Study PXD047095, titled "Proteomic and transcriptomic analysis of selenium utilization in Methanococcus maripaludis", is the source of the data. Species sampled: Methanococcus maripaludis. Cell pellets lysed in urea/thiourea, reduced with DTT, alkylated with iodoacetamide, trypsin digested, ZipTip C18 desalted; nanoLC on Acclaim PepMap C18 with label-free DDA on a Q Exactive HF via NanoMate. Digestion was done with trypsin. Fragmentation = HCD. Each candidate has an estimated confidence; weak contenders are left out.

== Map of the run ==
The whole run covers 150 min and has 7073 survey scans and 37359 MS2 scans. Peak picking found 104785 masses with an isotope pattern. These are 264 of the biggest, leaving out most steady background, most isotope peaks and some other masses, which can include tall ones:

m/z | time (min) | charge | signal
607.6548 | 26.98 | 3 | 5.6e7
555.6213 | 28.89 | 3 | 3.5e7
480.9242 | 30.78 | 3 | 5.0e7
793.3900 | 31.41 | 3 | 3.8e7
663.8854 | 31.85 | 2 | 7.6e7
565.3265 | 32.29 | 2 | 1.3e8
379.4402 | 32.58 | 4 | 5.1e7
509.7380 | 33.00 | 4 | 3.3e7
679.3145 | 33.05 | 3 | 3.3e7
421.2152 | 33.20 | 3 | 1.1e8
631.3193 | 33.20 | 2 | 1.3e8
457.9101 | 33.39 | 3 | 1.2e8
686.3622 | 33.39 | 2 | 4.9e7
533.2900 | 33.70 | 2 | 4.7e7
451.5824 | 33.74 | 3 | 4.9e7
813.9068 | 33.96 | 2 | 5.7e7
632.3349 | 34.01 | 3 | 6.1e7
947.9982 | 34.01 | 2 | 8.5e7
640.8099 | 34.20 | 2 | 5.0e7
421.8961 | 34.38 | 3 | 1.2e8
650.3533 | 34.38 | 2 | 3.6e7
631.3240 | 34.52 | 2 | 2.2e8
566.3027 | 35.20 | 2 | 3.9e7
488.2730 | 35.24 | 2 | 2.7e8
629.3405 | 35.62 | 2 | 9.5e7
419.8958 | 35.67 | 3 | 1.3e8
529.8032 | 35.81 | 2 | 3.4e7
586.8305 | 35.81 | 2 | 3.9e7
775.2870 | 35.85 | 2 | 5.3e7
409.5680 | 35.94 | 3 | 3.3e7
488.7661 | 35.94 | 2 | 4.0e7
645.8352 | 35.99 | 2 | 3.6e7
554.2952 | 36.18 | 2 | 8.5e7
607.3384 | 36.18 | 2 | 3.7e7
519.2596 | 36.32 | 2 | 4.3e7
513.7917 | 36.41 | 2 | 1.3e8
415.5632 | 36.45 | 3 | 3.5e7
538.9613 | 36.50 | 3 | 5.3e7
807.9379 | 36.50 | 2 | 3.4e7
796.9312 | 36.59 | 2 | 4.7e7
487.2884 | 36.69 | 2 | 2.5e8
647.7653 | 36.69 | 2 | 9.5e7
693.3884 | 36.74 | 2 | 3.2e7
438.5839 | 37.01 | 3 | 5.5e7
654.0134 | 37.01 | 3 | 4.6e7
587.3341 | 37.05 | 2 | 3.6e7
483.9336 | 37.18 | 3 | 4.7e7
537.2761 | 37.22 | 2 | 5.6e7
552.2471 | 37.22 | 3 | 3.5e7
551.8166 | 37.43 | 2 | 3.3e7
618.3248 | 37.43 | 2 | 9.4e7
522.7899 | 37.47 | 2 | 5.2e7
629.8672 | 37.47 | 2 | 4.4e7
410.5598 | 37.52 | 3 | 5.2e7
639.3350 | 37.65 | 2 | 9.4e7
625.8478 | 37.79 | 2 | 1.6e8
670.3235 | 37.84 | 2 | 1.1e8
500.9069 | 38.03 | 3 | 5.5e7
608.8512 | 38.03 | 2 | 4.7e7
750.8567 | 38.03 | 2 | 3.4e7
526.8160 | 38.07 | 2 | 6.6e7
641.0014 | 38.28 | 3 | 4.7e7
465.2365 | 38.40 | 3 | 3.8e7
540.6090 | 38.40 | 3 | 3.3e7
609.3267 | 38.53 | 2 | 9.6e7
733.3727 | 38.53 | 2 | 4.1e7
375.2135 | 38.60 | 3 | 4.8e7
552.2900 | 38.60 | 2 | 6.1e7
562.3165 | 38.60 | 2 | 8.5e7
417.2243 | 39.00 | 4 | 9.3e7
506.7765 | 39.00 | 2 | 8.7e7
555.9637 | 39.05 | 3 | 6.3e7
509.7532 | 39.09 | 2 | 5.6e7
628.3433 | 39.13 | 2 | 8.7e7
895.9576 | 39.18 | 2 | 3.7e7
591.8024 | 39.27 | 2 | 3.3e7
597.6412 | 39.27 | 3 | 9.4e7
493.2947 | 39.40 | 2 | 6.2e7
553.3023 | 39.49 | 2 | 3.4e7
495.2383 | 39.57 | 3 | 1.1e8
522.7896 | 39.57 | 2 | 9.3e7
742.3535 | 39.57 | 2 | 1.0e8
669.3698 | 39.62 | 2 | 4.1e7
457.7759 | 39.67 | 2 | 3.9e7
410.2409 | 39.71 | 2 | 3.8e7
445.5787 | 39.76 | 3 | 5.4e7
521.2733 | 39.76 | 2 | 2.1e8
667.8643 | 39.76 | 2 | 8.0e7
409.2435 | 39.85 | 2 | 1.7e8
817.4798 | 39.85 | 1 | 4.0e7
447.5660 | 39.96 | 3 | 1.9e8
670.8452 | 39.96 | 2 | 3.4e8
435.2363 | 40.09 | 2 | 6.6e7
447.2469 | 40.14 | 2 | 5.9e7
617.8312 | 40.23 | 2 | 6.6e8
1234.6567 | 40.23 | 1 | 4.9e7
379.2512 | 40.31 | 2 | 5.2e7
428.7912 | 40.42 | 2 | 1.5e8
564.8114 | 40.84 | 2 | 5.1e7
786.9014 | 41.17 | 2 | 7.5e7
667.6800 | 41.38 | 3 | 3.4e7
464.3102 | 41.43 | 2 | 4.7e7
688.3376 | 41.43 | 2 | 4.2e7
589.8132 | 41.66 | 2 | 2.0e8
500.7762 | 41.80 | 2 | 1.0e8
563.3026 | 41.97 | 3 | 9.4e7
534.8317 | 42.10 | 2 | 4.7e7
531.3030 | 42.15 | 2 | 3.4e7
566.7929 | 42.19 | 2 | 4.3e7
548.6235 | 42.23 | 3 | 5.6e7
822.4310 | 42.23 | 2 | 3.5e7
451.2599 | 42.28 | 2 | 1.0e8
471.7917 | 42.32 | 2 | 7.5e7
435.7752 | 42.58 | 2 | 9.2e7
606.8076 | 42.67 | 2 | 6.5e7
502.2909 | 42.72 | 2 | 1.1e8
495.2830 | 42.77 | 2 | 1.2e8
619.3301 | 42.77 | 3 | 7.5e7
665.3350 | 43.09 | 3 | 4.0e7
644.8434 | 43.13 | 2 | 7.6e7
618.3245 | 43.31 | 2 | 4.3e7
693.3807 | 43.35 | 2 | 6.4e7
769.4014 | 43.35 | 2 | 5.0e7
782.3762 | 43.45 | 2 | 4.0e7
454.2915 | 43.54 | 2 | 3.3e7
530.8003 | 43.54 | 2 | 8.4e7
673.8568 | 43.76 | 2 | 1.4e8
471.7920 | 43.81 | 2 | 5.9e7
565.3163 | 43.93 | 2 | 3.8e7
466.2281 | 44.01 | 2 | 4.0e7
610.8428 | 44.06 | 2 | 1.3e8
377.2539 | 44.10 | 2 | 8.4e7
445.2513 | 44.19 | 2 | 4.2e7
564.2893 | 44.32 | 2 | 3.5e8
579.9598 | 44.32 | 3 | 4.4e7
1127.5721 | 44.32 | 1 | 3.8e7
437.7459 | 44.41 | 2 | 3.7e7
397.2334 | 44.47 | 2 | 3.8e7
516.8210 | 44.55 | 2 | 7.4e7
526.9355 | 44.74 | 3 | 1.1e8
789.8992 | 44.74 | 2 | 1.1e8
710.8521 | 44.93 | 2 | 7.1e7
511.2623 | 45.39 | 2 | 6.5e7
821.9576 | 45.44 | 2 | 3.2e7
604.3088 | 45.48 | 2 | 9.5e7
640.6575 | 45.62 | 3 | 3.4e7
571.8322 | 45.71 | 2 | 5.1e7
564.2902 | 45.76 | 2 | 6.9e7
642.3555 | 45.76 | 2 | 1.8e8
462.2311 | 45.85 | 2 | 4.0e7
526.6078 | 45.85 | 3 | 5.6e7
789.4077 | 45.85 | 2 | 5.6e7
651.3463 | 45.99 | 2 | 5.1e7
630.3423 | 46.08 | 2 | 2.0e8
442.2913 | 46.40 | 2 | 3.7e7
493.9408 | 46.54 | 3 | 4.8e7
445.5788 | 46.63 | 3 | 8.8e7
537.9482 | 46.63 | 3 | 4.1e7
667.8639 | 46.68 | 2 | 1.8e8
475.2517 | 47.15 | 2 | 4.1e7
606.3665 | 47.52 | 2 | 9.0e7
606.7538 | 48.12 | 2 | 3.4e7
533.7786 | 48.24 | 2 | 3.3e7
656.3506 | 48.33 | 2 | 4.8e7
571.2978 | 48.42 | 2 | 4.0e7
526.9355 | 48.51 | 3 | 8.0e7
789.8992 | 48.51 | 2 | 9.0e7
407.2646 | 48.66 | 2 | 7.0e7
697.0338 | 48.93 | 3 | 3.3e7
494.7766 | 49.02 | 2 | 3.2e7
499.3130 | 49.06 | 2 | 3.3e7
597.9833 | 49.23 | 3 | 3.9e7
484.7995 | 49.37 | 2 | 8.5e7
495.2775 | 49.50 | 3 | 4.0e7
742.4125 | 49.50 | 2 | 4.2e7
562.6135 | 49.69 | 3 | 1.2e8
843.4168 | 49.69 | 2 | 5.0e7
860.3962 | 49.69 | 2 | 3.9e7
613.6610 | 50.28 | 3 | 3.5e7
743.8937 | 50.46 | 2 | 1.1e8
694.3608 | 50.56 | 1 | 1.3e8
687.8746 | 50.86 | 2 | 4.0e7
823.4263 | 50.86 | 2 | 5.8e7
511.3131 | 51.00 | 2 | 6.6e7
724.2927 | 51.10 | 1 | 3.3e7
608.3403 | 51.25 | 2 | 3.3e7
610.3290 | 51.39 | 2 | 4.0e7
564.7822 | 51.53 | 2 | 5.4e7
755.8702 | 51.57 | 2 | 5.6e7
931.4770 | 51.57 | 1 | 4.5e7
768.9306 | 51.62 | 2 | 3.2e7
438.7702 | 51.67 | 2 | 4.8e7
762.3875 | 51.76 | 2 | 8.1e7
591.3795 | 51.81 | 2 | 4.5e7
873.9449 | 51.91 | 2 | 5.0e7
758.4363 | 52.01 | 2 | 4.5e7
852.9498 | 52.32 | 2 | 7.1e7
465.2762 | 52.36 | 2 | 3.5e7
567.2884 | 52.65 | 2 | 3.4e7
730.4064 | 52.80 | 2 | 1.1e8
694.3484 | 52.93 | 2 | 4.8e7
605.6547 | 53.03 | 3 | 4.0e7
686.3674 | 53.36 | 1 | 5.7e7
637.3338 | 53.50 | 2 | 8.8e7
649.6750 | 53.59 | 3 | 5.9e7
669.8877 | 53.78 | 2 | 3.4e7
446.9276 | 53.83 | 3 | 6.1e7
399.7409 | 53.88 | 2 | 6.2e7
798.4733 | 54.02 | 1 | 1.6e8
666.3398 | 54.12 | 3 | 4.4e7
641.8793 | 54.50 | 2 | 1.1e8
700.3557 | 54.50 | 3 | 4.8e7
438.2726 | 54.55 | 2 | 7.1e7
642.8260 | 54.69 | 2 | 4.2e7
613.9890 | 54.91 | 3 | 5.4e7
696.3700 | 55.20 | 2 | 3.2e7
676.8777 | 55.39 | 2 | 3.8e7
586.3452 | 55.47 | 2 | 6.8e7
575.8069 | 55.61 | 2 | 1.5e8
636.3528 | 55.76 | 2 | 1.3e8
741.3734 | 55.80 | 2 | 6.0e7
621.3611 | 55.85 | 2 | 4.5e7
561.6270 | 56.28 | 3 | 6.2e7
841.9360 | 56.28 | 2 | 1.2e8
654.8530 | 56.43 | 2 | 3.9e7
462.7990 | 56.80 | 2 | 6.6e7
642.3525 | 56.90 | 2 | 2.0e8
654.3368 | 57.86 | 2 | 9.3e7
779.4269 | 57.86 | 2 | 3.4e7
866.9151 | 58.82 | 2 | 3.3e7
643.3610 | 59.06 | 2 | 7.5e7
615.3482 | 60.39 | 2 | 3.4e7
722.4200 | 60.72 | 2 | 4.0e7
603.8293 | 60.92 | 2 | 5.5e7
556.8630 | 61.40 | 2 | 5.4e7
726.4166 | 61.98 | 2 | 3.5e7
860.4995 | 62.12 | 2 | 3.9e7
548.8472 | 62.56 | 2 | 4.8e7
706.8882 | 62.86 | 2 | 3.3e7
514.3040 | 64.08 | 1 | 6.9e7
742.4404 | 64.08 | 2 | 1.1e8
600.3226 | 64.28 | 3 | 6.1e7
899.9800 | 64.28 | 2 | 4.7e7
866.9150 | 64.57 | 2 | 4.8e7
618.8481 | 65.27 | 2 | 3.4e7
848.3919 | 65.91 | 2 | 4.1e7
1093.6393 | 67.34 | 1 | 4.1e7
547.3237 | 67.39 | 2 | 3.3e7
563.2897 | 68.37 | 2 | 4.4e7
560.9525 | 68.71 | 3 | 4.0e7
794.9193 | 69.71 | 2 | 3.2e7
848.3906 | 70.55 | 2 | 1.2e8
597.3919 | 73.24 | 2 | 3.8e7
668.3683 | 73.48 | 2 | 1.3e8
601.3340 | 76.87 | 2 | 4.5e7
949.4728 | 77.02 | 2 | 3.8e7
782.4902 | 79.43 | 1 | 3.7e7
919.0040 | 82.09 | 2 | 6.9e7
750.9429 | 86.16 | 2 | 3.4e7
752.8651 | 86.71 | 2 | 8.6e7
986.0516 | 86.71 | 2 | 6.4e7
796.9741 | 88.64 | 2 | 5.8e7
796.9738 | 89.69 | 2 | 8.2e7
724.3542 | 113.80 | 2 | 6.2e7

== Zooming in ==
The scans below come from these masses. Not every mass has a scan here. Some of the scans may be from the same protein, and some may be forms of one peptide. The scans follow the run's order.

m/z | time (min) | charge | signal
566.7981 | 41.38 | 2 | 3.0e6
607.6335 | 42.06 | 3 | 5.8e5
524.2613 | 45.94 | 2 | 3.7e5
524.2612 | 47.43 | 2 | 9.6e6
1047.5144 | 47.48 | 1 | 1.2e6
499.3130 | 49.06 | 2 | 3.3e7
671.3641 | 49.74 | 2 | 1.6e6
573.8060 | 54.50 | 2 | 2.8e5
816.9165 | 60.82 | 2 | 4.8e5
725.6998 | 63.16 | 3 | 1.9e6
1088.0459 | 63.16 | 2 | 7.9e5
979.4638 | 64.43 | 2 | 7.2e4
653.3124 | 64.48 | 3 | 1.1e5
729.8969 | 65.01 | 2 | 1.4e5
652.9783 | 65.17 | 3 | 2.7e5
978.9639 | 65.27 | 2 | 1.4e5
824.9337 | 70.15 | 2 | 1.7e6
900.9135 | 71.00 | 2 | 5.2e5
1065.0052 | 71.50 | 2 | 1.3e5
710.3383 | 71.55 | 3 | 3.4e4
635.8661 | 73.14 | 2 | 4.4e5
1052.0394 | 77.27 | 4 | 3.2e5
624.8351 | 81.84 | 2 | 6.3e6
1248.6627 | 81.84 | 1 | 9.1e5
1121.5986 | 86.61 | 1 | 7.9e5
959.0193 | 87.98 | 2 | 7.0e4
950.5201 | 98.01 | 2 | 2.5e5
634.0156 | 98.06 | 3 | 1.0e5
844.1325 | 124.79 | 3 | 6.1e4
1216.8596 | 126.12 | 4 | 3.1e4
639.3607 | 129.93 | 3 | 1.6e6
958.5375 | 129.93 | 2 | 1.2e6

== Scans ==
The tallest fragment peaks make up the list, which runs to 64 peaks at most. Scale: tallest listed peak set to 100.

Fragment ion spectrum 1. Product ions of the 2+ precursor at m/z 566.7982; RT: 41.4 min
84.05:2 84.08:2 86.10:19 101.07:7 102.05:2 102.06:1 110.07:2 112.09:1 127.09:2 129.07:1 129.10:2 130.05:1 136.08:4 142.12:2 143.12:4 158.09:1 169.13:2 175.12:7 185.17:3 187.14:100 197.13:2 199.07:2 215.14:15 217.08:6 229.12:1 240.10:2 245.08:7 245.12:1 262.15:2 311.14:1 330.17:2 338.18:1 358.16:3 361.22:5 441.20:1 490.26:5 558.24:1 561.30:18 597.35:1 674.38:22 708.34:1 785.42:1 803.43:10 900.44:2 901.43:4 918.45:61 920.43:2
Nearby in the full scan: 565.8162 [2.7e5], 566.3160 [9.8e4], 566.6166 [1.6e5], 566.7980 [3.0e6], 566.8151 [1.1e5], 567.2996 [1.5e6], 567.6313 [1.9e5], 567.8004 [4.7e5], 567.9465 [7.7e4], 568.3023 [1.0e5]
Rank 1: TLDEIAEVSR - 99%
From: Transcription initiation factor IIB (tfb, Q6M176)
Interpreted peaks: 84.05 Imm-E-H2O, 86.10 Imm-L/I, 102.06 Imm-E, 112.09 Imm-R-NH3, 158.09 y1-NH3+, 175.12 y1+, 187.14 a2+, 197.13 b2-H2O+, 215.14 b2+, 217.08 internal-DE-CO, 229.12 internal-LD, 245.08 internal-DE, 245.12 y2-NH3+, 262.15 y2+, 330.17 b3+, 358.16 internal-LDE, 361.22 y3+, 441.20 b4-H2O+, 490.26 y4+, 561.30 y5+, 674.38 y6+, 785.42 y7-H2O+, 803.43 y7+, 900.44 y8-H2O+, 901.43 y8-NH3+, 918.45 y8+

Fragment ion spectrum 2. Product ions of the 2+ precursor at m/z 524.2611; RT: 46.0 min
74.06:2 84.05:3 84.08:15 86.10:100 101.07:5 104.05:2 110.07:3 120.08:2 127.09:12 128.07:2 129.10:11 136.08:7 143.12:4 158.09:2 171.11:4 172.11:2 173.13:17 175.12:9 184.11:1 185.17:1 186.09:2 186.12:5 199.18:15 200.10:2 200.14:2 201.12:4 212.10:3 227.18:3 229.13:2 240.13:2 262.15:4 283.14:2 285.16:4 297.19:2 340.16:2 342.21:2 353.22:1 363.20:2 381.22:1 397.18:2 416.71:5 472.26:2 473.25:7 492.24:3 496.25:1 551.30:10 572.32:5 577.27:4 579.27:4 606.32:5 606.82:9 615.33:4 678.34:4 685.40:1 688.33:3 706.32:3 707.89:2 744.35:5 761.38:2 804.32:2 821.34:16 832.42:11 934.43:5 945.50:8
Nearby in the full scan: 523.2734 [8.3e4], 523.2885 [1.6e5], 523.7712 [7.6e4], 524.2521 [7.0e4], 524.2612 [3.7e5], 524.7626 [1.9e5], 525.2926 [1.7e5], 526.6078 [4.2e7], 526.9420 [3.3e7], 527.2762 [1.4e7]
Rank 1: ILDEWESR - 99%
From: Iron(III) transport system substrate-binding protein (HNP85_001543, A0A8T4H7C9)
Interpreted peaks: 84.05 Imm-E-H2O, 86.10 Imm-L/I, 158.09 y1-NH3+, 175.12 y1+, 199.18 a2+, 227.18 b2+, 262.15 y2+, 577.27 y4+, 706.32 y5+, 804.32 y6-NH3+, 821.34 y6+, 934.43 y7+

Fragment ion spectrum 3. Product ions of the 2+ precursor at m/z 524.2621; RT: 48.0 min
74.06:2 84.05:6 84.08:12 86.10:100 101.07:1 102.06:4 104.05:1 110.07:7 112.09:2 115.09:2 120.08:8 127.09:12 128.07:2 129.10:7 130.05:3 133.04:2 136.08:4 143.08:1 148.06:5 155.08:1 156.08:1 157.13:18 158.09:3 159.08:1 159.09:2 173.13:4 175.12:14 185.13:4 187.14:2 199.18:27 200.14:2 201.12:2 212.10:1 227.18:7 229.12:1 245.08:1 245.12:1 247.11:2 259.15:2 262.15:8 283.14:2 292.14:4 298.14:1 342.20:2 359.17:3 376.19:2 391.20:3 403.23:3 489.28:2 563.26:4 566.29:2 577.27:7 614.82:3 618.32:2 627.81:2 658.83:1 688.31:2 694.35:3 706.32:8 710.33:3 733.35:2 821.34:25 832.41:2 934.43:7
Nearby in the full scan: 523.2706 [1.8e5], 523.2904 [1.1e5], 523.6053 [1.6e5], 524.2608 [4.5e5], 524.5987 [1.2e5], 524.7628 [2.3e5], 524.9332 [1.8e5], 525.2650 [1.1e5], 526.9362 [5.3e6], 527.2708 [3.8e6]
Same precursor as scan 2, but 2 min later. Shared peaks include that scan's b2+, y1+, y2+, y4+, y5+, y6+ and y7+.
Rank 1: ILDEWESR - 99%
From: Iron(III) transport system substrate-binding protein (HNP85_001543, A0A8T4H7C9)
Interpreted peaks: 84.05 Imm-E-H2O, 86.10 Imm-L/I, 102.06 Imm-E, 112.09 Imm-R-NH3, 158.09 y1-NH3+, 159.09 Imm-W, 175.12 y1+, 199.18 a2+, 201.12 internal-LD-CO, 227.18 b2+, 229.12 internal-LD, 245.08 internal-DE, 245.12 y2-NH3+, 262.15 y2+, 342.20 b3+, 391.20 y3+, 577.27 y4+, 688.31 y5-H2O+, 706.32 y5+, 821.34 y6+, 934.43 y7+

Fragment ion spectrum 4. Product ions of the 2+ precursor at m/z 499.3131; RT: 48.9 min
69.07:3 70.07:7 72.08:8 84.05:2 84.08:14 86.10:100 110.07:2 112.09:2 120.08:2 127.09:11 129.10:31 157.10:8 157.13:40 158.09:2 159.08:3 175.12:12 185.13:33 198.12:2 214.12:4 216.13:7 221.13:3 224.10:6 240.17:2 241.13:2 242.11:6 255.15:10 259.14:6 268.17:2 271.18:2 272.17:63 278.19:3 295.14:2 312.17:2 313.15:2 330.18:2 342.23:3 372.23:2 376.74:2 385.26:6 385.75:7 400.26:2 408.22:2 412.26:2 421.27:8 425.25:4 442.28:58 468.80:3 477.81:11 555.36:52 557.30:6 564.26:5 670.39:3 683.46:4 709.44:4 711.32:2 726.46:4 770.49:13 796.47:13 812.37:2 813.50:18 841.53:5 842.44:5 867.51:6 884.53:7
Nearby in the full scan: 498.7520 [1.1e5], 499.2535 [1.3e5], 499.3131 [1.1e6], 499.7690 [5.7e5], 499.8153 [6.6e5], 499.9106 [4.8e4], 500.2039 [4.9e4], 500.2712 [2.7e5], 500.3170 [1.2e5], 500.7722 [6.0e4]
Rank 1: unassigned

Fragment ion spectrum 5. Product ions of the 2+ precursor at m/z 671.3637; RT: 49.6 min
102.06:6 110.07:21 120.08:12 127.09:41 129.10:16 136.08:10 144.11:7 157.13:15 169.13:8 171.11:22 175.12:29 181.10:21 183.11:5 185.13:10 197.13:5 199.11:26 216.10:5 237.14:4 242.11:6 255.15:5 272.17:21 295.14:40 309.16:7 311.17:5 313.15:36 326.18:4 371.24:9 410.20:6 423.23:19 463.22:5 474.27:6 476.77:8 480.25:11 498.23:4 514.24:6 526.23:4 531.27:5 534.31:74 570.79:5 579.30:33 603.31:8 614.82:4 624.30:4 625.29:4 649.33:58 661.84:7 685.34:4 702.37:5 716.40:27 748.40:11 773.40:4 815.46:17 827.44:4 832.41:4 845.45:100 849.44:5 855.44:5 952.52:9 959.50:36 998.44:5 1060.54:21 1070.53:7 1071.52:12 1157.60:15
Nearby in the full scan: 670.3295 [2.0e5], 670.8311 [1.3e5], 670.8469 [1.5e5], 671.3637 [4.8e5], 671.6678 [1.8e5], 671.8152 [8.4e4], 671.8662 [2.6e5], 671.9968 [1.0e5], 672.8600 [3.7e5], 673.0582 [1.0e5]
Rank 1: LAPTNPVDYVPR - 99%
From: Transcription initiation factor IIB (tfb, Q6M176)
Interpreted peaks: 136.08 Imm-Y, 157.13 a2+, 169.13 internal-PV-CO, 171.11 internal-PT-CO, 175.12 y1+, 181.10 internal-PT-H2O, 185.13 b2+, 197.13 internal-PV, 199.11 internal-PT, 216.10 internal-TN, 255.15 y2-NH3+, 272.17 y2+, 295.14 internal-PTN-H2O, 311.17 internal-NPV, 313.15 internal-PTN, 371.24 y3+, 410.20 internal-PTNP, 423.23 y7++, 480.25 y8++, 534.31 y4+, 570.79 y10-NH3++, 579.30 y10++, 614.82 y11++, 624.30 internal-PTNPVD, 649.33 y5+, 748.40 y6+, 827.44 y7-H2O+, 845.45 y7+, 959.50 y8+, 1060.54 y9+, 1157.60 y10+

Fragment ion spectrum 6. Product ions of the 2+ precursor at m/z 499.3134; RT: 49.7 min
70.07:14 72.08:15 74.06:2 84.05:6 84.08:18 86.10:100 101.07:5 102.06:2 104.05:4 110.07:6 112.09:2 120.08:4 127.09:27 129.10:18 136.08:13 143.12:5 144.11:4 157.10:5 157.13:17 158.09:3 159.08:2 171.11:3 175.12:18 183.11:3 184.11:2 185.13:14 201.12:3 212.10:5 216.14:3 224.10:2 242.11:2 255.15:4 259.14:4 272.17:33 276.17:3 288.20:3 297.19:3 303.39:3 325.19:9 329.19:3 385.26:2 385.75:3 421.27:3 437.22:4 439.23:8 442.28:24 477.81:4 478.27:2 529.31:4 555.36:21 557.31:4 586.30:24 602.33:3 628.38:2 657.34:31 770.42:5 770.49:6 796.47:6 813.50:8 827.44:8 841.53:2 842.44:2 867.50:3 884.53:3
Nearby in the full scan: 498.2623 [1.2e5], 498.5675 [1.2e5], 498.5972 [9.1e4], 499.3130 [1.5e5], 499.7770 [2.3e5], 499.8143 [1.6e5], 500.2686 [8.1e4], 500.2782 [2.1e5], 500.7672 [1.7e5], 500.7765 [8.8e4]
Rank 1: IASK(carb)LGLPR - 70% or (carb)-IASKLGLPR - 20%
From: Transcription initiation factor IIB (tfb, Q6M176)
Interpreted peaks (first sequence): 70.07 Imm-P, 86.10 Imm-L/I, 112.09 Imm-R-NH3, 143.12 internal-LG-CO, 157.13 a2+, 158.09 y1-NH3+, 159.08 internal-AS, 171.11 internal-LG, 175.12 y1+, 185.13 b2+, 255.15 y2-NH3+, 259.14 internal-SK(carb), 272.17 y2+, 385.26 y3+, 442.28 y4+, 555.36 y5+, 796.47 y7-NH3+, 813.50 y7+, 867.50 y8-NH3+, 884.53 y8+

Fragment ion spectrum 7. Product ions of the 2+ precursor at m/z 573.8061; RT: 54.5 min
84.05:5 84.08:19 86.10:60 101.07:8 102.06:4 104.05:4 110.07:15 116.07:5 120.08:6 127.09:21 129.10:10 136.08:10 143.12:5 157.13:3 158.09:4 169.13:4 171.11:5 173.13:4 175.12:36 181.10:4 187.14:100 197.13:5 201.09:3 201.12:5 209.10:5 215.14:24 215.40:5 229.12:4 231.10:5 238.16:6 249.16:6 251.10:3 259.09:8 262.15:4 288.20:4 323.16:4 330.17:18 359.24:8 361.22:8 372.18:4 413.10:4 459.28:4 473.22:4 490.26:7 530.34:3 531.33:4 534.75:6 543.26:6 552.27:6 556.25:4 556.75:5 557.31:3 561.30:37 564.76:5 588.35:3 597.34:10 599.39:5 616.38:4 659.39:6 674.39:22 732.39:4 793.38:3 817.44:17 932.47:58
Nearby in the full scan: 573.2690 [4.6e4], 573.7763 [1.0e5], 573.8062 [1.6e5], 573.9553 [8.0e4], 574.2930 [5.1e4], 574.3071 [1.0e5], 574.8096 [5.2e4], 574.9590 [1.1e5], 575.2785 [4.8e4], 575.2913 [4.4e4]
Relative to scan 1, this peptide measures about 14.02 Da heavier. Shared peaks include scan 1's b2+, b3+, y1+, y2+, y3+, y4+, y5+ and y6+. Moved by the same mass: that scan's y7+ to 817.44, y8+ to 932.47.
Rank 1: TLDE(me)IAEVSR - 90%
From: Transcription initiation factor IIB (tfb, Q6M176)
Interpreted peaks: 84.05 Imm-E-H2O, 86.10 Imm-L/I, 102.06 Imm-E, 158.09 y1-NH3+, 175.12 y1+, 187.14 a2+, 197.13 b2-H2O+, 201.09 internal-AE, 201.12 internal-LD-CO, 215.14 b2+, 229.12 internal-LD, 231.10 internal-DE(me)-CO, 259.09 internal-DE(me), 262.15 y2+, 330.17 b3+, 361.22 y3+, 372.18 internal-LDE(me), 473.22 b4+, 490.26 y4+, 561.30 y5+, 674.39 y6+, 817.44 y7+, 932.47 y8+

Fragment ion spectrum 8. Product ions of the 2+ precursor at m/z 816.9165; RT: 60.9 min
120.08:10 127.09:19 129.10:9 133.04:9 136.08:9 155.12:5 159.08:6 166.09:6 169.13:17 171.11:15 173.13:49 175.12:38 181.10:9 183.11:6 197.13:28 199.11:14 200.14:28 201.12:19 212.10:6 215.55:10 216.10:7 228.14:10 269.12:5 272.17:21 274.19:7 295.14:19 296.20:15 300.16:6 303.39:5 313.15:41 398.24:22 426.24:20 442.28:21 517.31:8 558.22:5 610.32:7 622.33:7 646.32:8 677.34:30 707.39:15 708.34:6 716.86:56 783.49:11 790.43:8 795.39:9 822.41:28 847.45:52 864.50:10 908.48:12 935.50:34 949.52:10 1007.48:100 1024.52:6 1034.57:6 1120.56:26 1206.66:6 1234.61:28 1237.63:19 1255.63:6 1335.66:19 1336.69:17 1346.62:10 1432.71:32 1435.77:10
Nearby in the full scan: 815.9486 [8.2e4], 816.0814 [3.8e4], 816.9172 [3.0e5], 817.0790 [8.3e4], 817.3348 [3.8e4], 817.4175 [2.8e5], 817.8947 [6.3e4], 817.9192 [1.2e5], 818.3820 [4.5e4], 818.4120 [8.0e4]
Rank 1: TVPTNIC(cam)GIC(cam)SGVVR - 99%
From: Glutamyl-tRNA(Gln) amidotransferase subunit A (gatA, Q6LX43)
Interpreted peaks: 133.04 Imm-C(cam), 169.13 internal-VP-CO, 171.11 internal-GI, 173.13 a2+, 175.12 y1+, 181.10 internal-PT-H2O, 183.11 b2-H2O+, 197.13 internal-VP, 199.11 internal-PT, 200.14 internal-NI-CO, 201.12 b2+, 216.10 internal-TN, 228.14 internal-NI, 274.19 y2+, 295.14 internal-PTN-H2O, 313.15 internal-PTN, 426.24 internal-PTNI, 517.31 y5+, 677.34 y6+, 708.34 y13-NH3++, 716.86 y13++, 790.43 y7+, 847.45 y8+, 1007.48 y9+, 1120.56 y10+, 1234.61 y11+, 1335.66 y12+, 1432.71 y13+

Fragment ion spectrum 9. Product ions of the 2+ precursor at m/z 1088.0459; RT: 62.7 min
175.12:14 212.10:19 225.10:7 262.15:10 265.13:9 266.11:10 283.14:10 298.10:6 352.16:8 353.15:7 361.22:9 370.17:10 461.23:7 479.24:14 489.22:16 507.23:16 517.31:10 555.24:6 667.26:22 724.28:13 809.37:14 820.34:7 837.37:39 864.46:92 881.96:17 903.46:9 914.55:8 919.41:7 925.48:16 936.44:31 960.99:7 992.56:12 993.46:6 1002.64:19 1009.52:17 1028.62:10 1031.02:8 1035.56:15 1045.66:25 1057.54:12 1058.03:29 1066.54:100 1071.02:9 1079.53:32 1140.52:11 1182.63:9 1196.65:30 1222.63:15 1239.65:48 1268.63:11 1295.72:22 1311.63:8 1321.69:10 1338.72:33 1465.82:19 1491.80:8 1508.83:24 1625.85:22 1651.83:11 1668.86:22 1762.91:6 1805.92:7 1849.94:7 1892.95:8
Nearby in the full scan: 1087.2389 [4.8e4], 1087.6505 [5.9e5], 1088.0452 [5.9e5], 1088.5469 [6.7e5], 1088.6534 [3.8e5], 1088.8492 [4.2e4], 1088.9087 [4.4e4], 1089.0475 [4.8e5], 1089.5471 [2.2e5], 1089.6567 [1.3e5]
Rank 1: NPASHC(cam)GIVGFK(carb)PSYGVVSR - 90%
From: Glutamyl-tRNA(Gln) amidotransferase subunit A (gatA, Q6LX43)
Interpreted peaks: 175.12 y1+, 212.10 b2+, 225.10 internal-SH, 262.15 y2+, 265.13 b3-H2O+, 266.11 b3-NH3+, 283.14 b3+, 298.10 internal-HC(cam), 352.16 b4-H2O+, 353.15 b4-NH3+, 361.22 y3+, 370.17 b4+, 479.24 a5+, 489.22 b5-H2O+, 507.23 b5+, 517.31 y5+, 667.26 b6+, 724.28 b7+, 809.37 a8+, 820.34 b8-NH3+, 837.37 b8+, 864.46 y8+, 903.46 y16++, 919.41 b9-NH3+, 936.44 b9+, 993.46 b10+, 1031.02 y19++, 1035.56 y9+, 1079.53 precursor-NH3++, 1140.52 b11+, 1182.63 y10+, 1222.63 y11-NH3+, 1239.65 y11+, 1311.63 b12+, 1321.69 y12-NH3+, 1338.72 y12+, 1491.80 y14-NH3+, 1508.83 y14+, 1651.83 y15-NH3+, 1668.86 y15+, 1805.92 y16+, 1892.95 y17+

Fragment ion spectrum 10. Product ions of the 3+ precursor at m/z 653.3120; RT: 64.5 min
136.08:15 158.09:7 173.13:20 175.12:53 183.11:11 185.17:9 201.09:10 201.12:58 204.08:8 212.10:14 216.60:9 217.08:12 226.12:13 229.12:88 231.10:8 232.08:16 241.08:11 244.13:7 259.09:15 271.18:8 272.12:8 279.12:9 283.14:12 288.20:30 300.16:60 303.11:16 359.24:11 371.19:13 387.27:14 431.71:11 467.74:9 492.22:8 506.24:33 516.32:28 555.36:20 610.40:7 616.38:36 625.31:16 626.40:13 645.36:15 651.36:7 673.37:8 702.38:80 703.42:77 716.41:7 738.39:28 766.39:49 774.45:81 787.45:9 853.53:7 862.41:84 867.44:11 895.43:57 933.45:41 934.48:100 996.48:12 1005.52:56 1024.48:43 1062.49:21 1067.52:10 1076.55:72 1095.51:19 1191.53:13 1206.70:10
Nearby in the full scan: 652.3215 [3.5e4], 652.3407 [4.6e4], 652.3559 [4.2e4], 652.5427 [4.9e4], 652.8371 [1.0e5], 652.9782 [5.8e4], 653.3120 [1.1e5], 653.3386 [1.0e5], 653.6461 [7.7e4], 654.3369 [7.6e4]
Rank 1: RYGEFIEEAC(cam)GEEVLR isolated at M+1 - 99%
From: Glutamyl-tRNA(Gln) amidotransferase subunit A (gatA, Q6LX43)
Interpreted peaks: 136.08 Imm-Y, 158.09 y1-NH3+, 175.12 y1+, 271.18 y2-NH3+, 288.20 y2+, 387.27 y3+, 431.71 y7++, 506.24 b4+, 516.32 y4+, 645.36 y5+, 702.38 y6+, 738.39 a6+, 766.39 b6+, 862.41 y7+, 867.44 a7+, 895.43 b7+, 933.45 y8+, 996.48 a8+, 1024.48 b8+, 1062.49 y9+, 1067.52 a9+, 1095.51 b9+, 1191.53 y10+

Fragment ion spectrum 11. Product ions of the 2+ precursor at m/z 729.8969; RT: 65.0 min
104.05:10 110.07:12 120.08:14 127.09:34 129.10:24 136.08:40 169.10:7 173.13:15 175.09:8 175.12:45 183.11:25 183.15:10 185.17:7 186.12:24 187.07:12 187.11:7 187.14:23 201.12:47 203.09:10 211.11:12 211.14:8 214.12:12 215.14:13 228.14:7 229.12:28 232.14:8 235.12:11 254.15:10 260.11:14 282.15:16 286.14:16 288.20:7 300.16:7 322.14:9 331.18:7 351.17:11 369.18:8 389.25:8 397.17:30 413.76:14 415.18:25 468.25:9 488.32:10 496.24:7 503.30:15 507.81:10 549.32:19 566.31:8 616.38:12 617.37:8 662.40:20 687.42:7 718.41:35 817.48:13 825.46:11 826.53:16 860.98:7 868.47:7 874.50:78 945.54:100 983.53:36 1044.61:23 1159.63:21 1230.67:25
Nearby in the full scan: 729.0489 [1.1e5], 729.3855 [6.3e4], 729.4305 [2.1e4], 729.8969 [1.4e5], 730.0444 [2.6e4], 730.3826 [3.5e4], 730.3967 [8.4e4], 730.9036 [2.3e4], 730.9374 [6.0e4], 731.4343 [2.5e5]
Rank 1: EVADVAGVTEVTIR - 99%
From: Transcription initiation factor IIB (tfb, Q6M176)
Interpreted peaks: 175.12 y1+, 187.07 internal-AD, 187.14 internal-TI-CO, 201.12 a2+, 211.11 b2-H2O+, 215.14 internal-TI, 228.14 internal-VAG, 229.12 b2+, 282.15 b3-H2O+, 286.14 internal-VAD, 288.20 y2+, 300.16 b3+, 389.25 y3+, 397.17 b4-H2O+, 415.18 b4+, 488.32 y4+, 496.24 b5-H2O+, 617.37 y5+, 718.41 y6+, 817.48 y7+, 874.50 y8+, 945.54 y9+, 1044.61 y10+, 1159.63 y11+, 1230.67 y12+

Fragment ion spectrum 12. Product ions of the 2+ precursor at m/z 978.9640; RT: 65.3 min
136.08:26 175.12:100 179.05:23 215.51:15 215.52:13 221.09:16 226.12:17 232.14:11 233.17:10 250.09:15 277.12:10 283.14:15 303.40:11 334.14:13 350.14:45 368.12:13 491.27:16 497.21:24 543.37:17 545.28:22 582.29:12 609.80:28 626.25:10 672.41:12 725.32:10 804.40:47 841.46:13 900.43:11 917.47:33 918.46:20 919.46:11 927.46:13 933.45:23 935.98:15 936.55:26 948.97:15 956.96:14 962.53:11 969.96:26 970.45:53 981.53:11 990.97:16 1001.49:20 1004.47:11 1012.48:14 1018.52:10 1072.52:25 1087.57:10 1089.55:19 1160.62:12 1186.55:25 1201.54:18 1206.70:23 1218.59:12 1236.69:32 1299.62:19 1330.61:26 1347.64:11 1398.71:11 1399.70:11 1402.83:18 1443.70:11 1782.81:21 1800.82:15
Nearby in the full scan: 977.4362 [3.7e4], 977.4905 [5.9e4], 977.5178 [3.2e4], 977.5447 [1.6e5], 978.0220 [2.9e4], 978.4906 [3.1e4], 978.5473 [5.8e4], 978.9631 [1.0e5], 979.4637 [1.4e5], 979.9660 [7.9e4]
Rank 1: YGEFIEEAC(cam)GEEVLRR - 99%
From: Glutamyl-tRNA(Gln) amidotransferase subunit A (gatA, Q6LX43)
Interpreted peaks: 136.08 Imm-Y, 175.12 y1+, 221.09 b2+, 277.12 internal-EF, 334.14 internal-GEF, 350.14 b3+, 497.21 b4+, 543.37 y4+, 545.28 y9++, 609.80 y10++, 672.41 y5+, 804.40 y13++, 841.46 y7-NH3+, 969.96 precursor-H2O++, 970.45 precursor-NH3++, 1001.49 y8-NH3+, 1018.52 y8+, 1072.52 y9-NH3+, 1089.55 y9+, 1218.59 y10+, 1330.61 y11-NH3+, 1347.64 y11+, 1443.70 y12-NH3+, 1782.81 b15+

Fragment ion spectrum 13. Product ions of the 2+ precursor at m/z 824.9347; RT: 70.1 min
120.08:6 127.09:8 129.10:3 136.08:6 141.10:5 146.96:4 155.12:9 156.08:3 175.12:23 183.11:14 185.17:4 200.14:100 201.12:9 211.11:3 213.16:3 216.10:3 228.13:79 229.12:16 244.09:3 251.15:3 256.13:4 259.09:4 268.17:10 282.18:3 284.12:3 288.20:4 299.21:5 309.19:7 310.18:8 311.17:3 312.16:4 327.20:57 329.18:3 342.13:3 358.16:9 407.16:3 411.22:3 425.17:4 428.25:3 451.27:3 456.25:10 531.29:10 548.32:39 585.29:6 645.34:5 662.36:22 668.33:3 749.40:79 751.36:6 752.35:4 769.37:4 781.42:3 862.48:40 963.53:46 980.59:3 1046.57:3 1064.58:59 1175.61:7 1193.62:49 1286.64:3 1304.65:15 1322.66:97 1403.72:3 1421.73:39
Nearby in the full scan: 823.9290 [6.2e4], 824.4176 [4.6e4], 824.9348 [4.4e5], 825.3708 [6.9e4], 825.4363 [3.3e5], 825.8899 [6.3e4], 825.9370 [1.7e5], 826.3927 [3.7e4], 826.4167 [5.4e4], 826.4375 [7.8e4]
Rank 1: NLVEETTISNPYLR - 99%
From: Archaeosine synthase (HNP85_001310, A0A8T4CNJ4)
Interpreted peaks: 136.08 Imm-Y, 175.12 y1+, 183.11 internal-IS-H2O, 185.17 internal-LV-CO, 200.14 a2+, 201.12 internal-IS, 211.11 b2-NH3+, 213.16 internal-LV, 228.13 b2+, 229.12 internal-VE, 259.09 internal-EE, 288.20 y2+, 299.21 a3+, 309.19 b3-H2O+, 310.18 b3-NH3+, 327.20 b3+, 358.16 internal-VEE, 428.25 a4+, 451.27 y3+, 456.25 b4+, 531.29 y4-NH3+, 548.32 y4+, 585.29 b5+, 645.34 y5-NH3+, 662.36 y5+, 668.33 b6-H2O+, 749.40 y6+, 769.37 b7-H2O+, 862.48 y7+, 963.53 y8+, 1046.57 y9-H2O+, 1064.58 y9+, 1175.61 y10-H2O+, 1193.62 y10+, 1304.65 y11-H2O+, 1322.66 y11+, 1403.72 y12-H2O+, 1421.73 y12+

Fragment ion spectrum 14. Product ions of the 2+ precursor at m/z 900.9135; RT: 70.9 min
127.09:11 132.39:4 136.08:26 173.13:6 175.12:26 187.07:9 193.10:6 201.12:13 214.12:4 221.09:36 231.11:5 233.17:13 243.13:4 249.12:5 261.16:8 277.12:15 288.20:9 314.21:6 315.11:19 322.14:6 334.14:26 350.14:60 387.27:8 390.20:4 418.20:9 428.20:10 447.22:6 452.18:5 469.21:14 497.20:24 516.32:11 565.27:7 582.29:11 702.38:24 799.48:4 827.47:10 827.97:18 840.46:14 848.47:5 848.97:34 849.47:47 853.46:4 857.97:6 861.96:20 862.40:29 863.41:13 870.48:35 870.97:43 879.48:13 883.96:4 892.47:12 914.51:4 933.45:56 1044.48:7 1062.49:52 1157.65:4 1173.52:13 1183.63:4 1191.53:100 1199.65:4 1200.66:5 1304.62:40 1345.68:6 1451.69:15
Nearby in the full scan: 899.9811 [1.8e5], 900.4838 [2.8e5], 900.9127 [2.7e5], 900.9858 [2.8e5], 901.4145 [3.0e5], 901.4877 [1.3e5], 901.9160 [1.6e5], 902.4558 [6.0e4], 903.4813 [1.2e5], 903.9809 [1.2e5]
Against scan 12, the neutral mass is about 156.10 Da lighter. The peaks in common include scan 12's b2+, b3+, b4+ and y1+. Shifted by that mass: that scan's y4+ to 387.27 (y3+ here), y5+ to 516.32 (y4+ here), y9+ to 933.45 (y8+ here), y10+ to 1062.49 (y9+ here), y11+ to 1191.53 (y10+ here).
Rank 1: YGEFIEEAC(cam)GEEVLR - 99%
From: Glutamyl-tRNA(Gln) amidotransferase subunit A (gatA, Q6LX43)
Interpreted peaks: 136.08 Imm-Y, 175.12 y1+, 187.07 internal-GE, 193.10 a2+, 221.09 b2+, 233.17 internal-FI-CO, 243.13 internal-IE, 249.12 internal-EF-CO, 261.16 internal-FI, 277.12 internal-EF, 288.20 y2+, 322.14 a3+, 334.14 internal-GEF, 350.14 b3+, 387.27 y3+, 390.20 internal-EFI, 447.22 internal-GEFI, 469.21 a4+, 497.20 b4+, 516.32 y4+, 702.38 y6+, 933.45 y8+, 1044.48 y9-H2O+, 1062.49 y9+, 1173.52 y10-H2O+, 1191.53 y10+, 1304.62 y11+, 1451.69 y12+

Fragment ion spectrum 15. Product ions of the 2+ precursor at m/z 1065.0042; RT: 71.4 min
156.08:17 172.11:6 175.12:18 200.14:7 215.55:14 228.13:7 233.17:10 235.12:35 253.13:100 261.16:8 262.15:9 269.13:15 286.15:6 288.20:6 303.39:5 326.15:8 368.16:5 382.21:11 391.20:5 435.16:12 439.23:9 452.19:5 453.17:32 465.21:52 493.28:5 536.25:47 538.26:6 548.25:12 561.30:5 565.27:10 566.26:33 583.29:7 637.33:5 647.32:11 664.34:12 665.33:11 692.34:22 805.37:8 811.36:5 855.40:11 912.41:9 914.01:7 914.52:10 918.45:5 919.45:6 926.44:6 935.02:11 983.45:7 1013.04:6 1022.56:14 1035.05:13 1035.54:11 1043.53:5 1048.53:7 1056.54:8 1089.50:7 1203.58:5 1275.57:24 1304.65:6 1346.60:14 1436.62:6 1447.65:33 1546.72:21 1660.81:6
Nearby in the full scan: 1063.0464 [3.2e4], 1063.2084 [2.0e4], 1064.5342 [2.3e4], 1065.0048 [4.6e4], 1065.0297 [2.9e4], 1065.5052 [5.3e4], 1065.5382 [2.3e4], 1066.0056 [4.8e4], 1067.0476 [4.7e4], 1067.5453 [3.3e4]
Rank 1: GSGPGNLVTAGEYAYGVAPDPH - 99%
From: Iron(III) transport system substrate-binding protein (HNP85_001543, A0A8T4H7C9)
Interpreted peaks: 156.08 y1+, 200.14 internal-NL-CO, 228.13 internal-NL, 235.12 y2-H2O+, 253.13 y2+, 269.13 internal-PGN, 326.15 internal-GPGN, 368.16 y3+, 382.21 internal-PGNL, 391.20 internal-AYGV, 452.19 b6-H2O+, 453.17 b6-NH3+, 465.21 y4+, 536.25 y5+, 565.27 b7-H2O+, 566.26 b7-NH3+, 583.29 b7+, 664.34 b8-H2O+, 665.33 b8-NH3+, 692.34 y7+, 855.40 y8+, 926.44 y9+, 1089.50 y10+, 1275.57 y12+, 1346.60 y13+, 1447.65 y14+, 1546.72 y15+

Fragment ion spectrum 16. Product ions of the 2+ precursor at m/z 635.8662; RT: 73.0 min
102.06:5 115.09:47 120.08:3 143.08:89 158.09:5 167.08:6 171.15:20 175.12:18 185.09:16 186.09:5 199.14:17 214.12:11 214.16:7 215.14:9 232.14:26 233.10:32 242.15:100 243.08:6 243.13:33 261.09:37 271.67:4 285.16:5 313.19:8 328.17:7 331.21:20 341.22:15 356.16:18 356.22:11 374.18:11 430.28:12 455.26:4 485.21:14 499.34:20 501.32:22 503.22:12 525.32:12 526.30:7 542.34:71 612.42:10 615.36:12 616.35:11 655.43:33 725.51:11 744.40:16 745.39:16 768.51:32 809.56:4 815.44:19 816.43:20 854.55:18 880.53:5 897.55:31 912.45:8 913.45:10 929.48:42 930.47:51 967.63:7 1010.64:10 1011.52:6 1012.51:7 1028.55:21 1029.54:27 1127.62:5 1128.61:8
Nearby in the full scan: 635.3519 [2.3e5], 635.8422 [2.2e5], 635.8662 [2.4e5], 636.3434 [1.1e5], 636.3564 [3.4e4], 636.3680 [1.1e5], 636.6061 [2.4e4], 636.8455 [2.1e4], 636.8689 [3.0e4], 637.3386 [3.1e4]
Rank 1: EMIEIIPK(carb)VR - 90%
From: Archaeosine synthase (HNP85_001310, A0A8T4CNJ4)
Interpreted peaks: 102.06 a1+, 158.09 y1-NH3+, 175.12 y1+, 233.10 a2+, 243.08 b2-H2O+, 261.09 b2+, 356.16 b3-H2O+, 356.22 internal-IEI, 374.18 b3+, 485.21 b4-H2O+, 503.22 b4+, 525.32 y4-NH3+, 542.34 y4+, 655.43 y5+, 768.51 y6+, 880.53 y7-NH3+, 897.55 y7+, 1010.64 y8+

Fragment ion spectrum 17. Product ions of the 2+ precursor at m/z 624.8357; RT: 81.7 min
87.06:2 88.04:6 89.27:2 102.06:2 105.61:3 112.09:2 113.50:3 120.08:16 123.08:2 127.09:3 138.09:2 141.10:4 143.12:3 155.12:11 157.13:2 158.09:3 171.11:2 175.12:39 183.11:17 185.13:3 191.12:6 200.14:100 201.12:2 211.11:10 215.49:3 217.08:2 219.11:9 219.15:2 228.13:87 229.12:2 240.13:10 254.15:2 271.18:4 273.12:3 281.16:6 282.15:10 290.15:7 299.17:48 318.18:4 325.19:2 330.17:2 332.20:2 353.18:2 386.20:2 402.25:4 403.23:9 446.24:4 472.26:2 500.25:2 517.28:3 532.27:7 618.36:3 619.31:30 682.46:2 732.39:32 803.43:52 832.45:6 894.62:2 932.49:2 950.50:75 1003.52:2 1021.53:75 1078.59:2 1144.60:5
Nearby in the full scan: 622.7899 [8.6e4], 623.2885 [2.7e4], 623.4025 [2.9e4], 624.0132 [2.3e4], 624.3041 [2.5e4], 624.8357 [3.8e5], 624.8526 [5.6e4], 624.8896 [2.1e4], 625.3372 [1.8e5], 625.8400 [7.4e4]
Rank 1: NLAFALSELDR - 99%
From: Transcription initiation factor IIB (tfb, Q6M176)
Interpreted peaks: 87.06 a1+, 88.04 Imm-D, 102.06 Imm-E, 112.09 Imm-R-NH3, 120.08 Imm-F, 157.13 internal-LA-CO, 158.09 y1-NH3+, 175.12 y1+, 183.11 internal-LS-H2O, 185.13 internal-LA, 191.12 internal-AF-CO, 200.14 a2+, 201.12 internal-LS, 211.11 b2-NH3+, 217.08 internal-SE, 219.11 internal-AF, 228.13 b2+, 229.12 internal-LD, 271.18 a3+, 273.12 y2-NH3+, 281.16 b3-H2O+, 282.15 b3-NH3+, 290.15 y2+, 299.17 b3+, 330.17 internal-LSE, 332.20 internal-LAF, 386.20 y3-NH3+, 403.23 y3+, 446.24 b4+, 500.25 b5-NH3+, 517.28 b5+, 532.27 y4+, 619.31 y5+, 732.39 y6+, 803.43 y7+, 932.49 y8-H2O+, 950.50 y8+, 1003.52 y9-H2O+, 1021.53 y9+

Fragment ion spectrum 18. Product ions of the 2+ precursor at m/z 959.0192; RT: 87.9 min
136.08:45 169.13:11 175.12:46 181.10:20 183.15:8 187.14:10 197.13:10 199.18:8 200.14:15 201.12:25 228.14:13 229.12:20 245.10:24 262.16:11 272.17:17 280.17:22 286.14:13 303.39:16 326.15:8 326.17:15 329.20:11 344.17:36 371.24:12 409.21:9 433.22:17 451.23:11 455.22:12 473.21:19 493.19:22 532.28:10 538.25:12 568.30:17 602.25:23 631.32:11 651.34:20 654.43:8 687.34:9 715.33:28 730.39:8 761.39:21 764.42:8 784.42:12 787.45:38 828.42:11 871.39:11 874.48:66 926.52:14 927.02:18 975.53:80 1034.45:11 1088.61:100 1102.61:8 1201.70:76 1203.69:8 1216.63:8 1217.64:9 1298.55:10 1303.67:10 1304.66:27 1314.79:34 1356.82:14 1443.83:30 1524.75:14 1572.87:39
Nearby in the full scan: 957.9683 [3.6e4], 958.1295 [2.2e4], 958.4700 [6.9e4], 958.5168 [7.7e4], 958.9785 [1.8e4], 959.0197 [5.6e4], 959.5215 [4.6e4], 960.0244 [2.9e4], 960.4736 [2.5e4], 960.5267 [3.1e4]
Rank 1: M(ox)PVEELILTSPYGVVPR isolated at M+1 - 99%
From: Archaeosine synthase (HNP85_001310, A0A8T4CNJ4)
Interpreted peaks: 136.08 Imm-Y, 169.13 internal-PV-CO, 175.12 y1+, 181.10 b2-CH4SO+, 197.13 internal-PV, 201.12 internal-VE-CO, 229.12 internal-VE, 245.10 b2+, 272.17 y2+, 280.17 b3-CH4SO+, 286.14 internal-TSP, 326.15 b3-H2O+, 326.17 internal-PVE, 344.17 b3+, 371.24 y3+, 409.21 b4-CH4SO+, 455.22 internal-PVEE, 473.21 b4+, 538.25 b5-CH4SO+, 568.30 internal-PVEEL, 602.25 b5+, 651.34 b6-CH4SO+, 687.34 a6+, 715.33 b6+, 764.42 b7-CH4SO+, 787.45 y7+, 828.42 b7+, 874.48 y8+, 926.52 precursor-CH4SO++, 927.02 precursor-CH4SO++ 13C, 975.53 y9+, 1088.61 y10+, 1201.70 y11+, 1314.79 y12+, 1443.83 y13+, 1572.87 y14+

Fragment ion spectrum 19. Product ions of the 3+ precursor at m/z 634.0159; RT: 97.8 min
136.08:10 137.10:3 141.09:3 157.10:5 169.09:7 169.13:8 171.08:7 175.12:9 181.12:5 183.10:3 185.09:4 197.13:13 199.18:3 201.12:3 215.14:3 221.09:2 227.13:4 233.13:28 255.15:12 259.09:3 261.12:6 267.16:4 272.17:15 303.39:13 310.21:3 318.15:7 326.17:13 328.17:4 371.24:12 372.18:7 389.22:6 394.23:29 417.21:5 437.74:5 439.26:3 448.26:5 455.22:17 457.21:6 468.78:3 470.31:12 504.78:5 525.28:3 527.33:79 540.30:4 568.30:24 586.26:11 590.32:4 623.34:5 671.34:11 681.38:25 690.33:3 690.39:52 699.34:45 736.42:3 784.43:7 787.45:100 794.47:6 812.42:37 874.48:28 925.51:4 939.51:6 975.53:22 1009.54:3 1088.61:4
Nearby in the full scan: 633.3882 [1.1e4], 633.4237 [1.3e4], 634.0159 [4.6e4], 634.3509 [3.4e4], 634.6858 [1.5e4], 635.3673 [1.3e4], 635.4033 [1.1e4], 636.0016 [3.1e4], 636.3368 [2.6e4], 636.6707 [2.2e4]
Rank 1: MPVEELILTSPYGVVPR - 99%
From: Archaeosine synthase (HNP85_001310, A0A8T4CNJ4)
Interpreted peaks: 136.08 Imm-Y, 157.10 internal-GV, 169.13 internal-PV-CO, 175.12 y1+, 185.09 internal-SP, 197.13 internal-PV, 215.14 internal-LT, 221.09 internal-YG, 233.13 internal-PY-CO, 255.15 y2-NH3+, 259.09 internal-EE, 261.12 internal-PY, 272.17 y2+, 318.15 internal-PYG, 326.17 internal-PVE, 328.17 b3+, 371.24 y3+, 372.18 internal-EEL, 394.23 y7++, 417.21 internal-PYGV, 437.74 y8++, 455.22 internal-PVEE, 457.21 b4+, 470.31 y4+, 527.33 y5+, 568.30 internal-PVEEL, 586.26 b5+, 671.34 a6+, 681.38 internal-PVEELI, 690.39 y6+, 699.34 b6+, 784.43 a7+, 787.45 y7+, 812.42 b7+, 874.48 y8+, 925.51 b8+, 975.53 y9+, 1088.61 y10+

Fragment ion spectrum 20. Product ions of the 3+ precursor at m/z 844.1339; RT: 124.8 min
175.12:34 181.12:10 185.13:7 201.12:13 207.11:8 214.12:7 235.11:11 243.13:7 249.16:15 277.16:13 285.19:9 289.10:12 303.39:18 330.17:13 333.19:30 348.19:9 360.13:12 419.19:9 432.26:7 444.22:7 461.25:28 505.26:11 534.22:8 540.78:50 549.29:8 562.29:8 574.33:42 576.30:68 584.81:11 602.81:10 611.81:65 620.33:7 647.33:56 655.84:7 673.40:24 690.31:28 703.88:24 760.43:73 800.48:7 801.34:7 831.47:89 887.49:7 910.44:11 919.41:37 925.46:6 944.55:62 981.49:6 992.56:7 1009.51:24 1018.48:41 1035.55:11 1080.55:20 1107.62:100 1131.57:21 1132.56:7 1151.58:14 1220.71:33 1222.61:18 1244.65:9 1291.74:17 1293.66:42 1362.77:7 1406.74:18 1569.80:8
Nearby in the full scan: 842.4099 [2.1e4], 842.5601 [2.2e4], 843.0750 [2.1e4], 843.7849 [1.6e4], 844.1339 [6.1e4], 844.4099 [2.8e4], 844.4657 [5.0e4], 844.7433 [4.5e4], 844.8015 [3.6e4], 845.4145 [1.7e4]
Rank 1: (carb)-GLTSGRGPTGVAAAAIYIASVLQGTR - 90%
From: Transcription initiation factor IIB (tfb, Q6M176)
Interpreted peaks: 175.12 y1+, 185.13 internal-AI, 214.12 b2+, 249.16 internal-IY-CO, 277.16 internal-IY, 333.19 y3+, 348.19 internal-AIY, 444.22 y4-NH3+, 461.25 y4+, 505.26 b11-NH3++, 540.78 b12-NH3++, 549.29 b12++, 574.33 y5+, 576.30 b13-NH3++, 584.81 b13++, 611.81 b14-NH3++, 620.33 b14++, 647.33 b15-NH3++, 655.84 b15++, 673.40 y6+, 703.88 b16-NH3++, 760.43 y7+, 831.47 y8+, 910.44 b10-NH3+, 944.55 y9+, 1009.51 b11-NH3+, 1080.55 b12-NH3+, 1107.62 y10+, 1151.58 b13-NH3+, 1220.71 y11+, 1222.61 b14-NH3+, 1291.74 y12+, 1293.66 b15-NH3+, 1362.77 y13+, 1406.74 b16-NH3+, 1569.80 b17-NH3+

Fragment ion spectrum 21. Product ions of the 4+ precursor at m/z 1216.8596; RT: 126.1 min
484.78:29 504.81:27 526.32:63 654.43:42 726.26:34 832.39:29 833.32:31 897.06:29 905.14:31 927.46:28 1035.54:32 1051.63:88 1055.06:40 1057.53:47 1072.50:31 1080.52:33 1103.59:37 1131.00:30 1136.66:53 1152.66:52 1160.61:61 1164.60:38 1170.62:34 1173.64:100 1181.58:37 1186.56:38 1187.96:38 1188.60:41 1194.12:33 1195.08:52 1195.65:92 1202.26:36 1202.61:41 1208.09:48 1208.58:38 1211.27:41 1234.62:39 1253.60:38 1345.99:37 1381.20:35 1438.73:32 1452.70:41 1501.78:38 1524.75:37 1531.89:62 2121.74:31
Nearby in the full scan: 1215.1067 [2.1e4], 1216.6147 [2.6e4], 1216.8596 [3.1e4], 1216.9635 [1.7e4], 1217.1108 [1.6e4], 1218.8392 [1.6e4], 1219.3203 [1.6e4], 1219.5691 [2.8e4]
Rank 1: unassigned

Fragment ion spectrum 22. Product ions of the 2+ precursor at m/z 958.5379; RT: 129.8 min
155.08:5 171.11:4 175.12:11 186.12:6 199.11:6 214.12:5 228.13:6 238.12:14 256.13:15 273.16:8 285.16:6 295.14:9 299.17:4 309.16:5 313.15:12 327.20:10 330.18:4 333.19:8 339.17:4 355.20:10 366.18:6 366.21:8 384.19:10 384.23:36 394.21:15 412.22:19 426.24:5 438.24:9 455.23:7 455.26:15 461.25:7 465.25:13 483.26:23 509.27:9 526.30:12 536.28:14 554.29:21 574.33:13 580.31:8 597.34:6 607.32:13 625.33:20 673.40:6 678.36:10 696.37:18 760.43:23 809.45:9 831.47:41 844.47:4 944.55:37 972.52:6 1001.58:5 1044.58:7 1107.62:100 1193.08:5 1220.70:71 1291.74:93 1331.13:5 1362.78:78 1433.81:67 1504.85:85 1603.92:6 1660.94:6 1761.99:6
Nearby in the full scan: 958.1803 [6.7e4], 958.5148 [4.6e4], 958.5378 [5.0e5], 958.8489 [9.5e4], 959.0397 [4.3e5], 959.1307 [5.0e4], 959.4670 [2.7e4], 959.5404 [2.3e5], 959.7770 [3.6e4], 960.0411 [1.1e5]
Compared with scan 20, this peptide measures about 614.32 Da lighter. The peaks in common include that scan's y6+, y7+, y8+, y9+, y10+, y11+, y12+ and y13+.
Rank 1: GPTGVAAAAIYIASVLQGTR - 99%
From: Transcription initiation factor IIB (tfb, Q6M176)
Interpreted peaks: 155.08 b2+, 171.11 internal-VA, 175.12 y1+, 199.11 internal-PT, 214.12 internal-AAA, 228.13 a3+, 238.12 b3-H2O+, 256.13 b3+, 285.16 a4+, 295.14 b4-H2O+, 299.17 internal-LQG, 313.15 b4+, 327.20 internal-AAAI, 333.19 y3+, 355.20 internal-PTGV, 384.23 a5+, 394.21 b5-H2O+, 412.22 b5+, 426.24 internal-PTGVA, 455.26 a6+, 461.25 y4+, 465.25 b6-H2O+, 483.26 b6+, 526.30 a7+, 536.28 b7-H2O+, 554.29 b7+, 574.33 y5+, 607.32 b8-H2O+, 625.33 b8+, 673.40 y6+, 678.36 b9-H2O+, 696.37 b9+, 760.43 y7+, 809.45 b10+, 831.47 y8+, 944.55 y9+, 972.52 b11+, 1107.62 y10+, 1220.70 y11+, 1291.74 y12+, 1362.78 y13+, 1433.81 y14+, 1504.85 y15+, 1603.92 y16+, 1660.94 y17+, 1761.99 y18+

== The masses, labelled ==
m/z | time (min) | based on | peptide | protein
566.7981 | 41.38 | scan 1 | TLDEIAEVSR | tfb
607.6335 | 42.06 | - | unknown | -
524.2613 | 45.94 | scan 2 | ILDEWESR | Iron(III) transport system substrate-binding protein (A0A8T4H7C9)
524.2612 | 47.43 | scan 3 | ILDEWESR | Iron(III) transport system substrate-binding protein (A0A8T4H7C9)
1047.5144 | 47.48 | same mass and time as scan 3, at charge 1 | ILDEWESR | Iron(III) transport system substrate-binding protein (A0A8T4H7C9)
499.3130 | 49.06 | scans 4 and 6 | IASK(carb)LGLPR (site uncertain) | tfb
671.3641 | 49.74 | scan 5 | LAPTNPVDYVPR | tfb
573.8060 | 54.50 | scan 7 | TLDE(me)IAEVSR | tfb
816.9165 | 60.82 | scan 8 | TVPTNIC(cam)GIC(cam)SGVVR | gatA
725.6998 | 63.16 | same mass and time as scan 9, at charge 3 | NPASHC(cam)GIVGFK(carb)PSYGVVSR | gatA
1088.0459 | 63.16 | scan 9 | NPASHC(cam)GIVGFK(carb)PSYGVVSR | gatA
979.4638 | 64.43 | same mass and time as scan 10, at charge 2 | RYGEFIEEAC(cam)GEEVLR isolated at M+1 | gatA
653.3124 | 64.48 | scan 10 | RYGEFIEEAC(cam)GEEVLR isolated at M+1 | gatA
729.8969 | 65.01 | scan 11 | EVADVAGVTEVTIR | tfb
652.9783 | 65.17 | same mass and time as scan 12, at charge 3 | YGEFIEEAC(cam)GEEVLRR | gatA
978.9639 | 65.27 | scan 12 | YGEFIEEAC(cam)GEEVLRR | gatA
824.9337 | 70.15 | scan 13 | NLVEETTISNPYLR | Archaeosine synthase (A0A8T4CNJ4)
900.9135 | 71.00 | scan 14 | YGEFIEEAC(cam)GEEVLR | gatA
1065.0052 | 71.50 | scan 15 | GSGPGNLVTAGEYAYGVAPDPH | Iron(III) transport system substrate-binding protein (A0A8T4H7C9)
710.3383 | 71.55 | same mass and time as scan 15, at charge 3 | GSGPGNLVTAGEYAYGVAPDPH | Iron(III) transport system substrate-binding protein (A0A8T4H7C9)
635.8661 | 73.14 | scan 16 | EMIEIIPK(carb)VR | Archaeosine synthase (A0A8T4CNJ4)
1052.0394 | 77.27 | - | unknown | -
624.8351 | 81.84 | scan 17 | NLAFALSELDR | tfb
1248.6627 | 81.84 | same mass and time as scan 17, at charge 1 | NLAFALSELDR | tfb
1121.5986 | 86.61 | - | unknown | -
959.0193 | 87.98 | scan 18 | M(ox)PVEELILTSPYGVVPR isolated at M+1 | Archaeosine synthase (A0A8T4CNJ4)
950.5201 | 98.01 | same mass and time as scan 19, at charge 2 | MPVEELILTSPYGVVPR | Archaeosine synthase (A0A8T4CNJ4)
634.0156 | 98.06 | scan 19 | MPVEELILTSPYGVVPR | Archaeosine synthase (A0A8T4CNJ4)
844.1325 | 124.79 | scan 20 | (carb)-GLTSGRGPTGVAAAAIYIASVLQGTR | tfb
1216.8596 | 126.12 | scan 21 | unknown | -
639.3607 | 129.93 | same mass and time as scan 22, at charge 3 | GPTGVAAAAIYIASVLQGTR | tfb
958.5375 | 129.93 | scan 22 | GPTGVAAAAIYIASVLQGTR | tfb

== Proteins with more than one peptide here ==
- Scans 1, 5, 6, 7, 11, 17, 20 and 22: 7 peptides of Transcription initiation factor IIB (tfb, Q6M176). These scans cover residues 150-169, 213-222, 243-254, 280-305 and 310-323 of its 339 residues.
- Scans 2, 3 and 15: 2 peptides of Iron(III) transport system substrate-binding protein (HNP85_001543, A0A8T4H7C9). These scans cover residues 211-232 and 328-335 of its 343 residues.
- Scans 8, 9, 10, 12 and 14: 5 peptides of Glutamyl-tRNA(Gln) amidotransferase subunit A (gatA, Q6LX43). These scans cover residues 157-176, 298-314 and 383-397 of its 431 residues.
- Scans 13, 16, 18 and 19: 3 peptides of Archaeosine synthase (HNP85_001310, A0A8T4CNJ4). These scans cover residues 105-114, 200-213 and 292-308 of its 538 residues.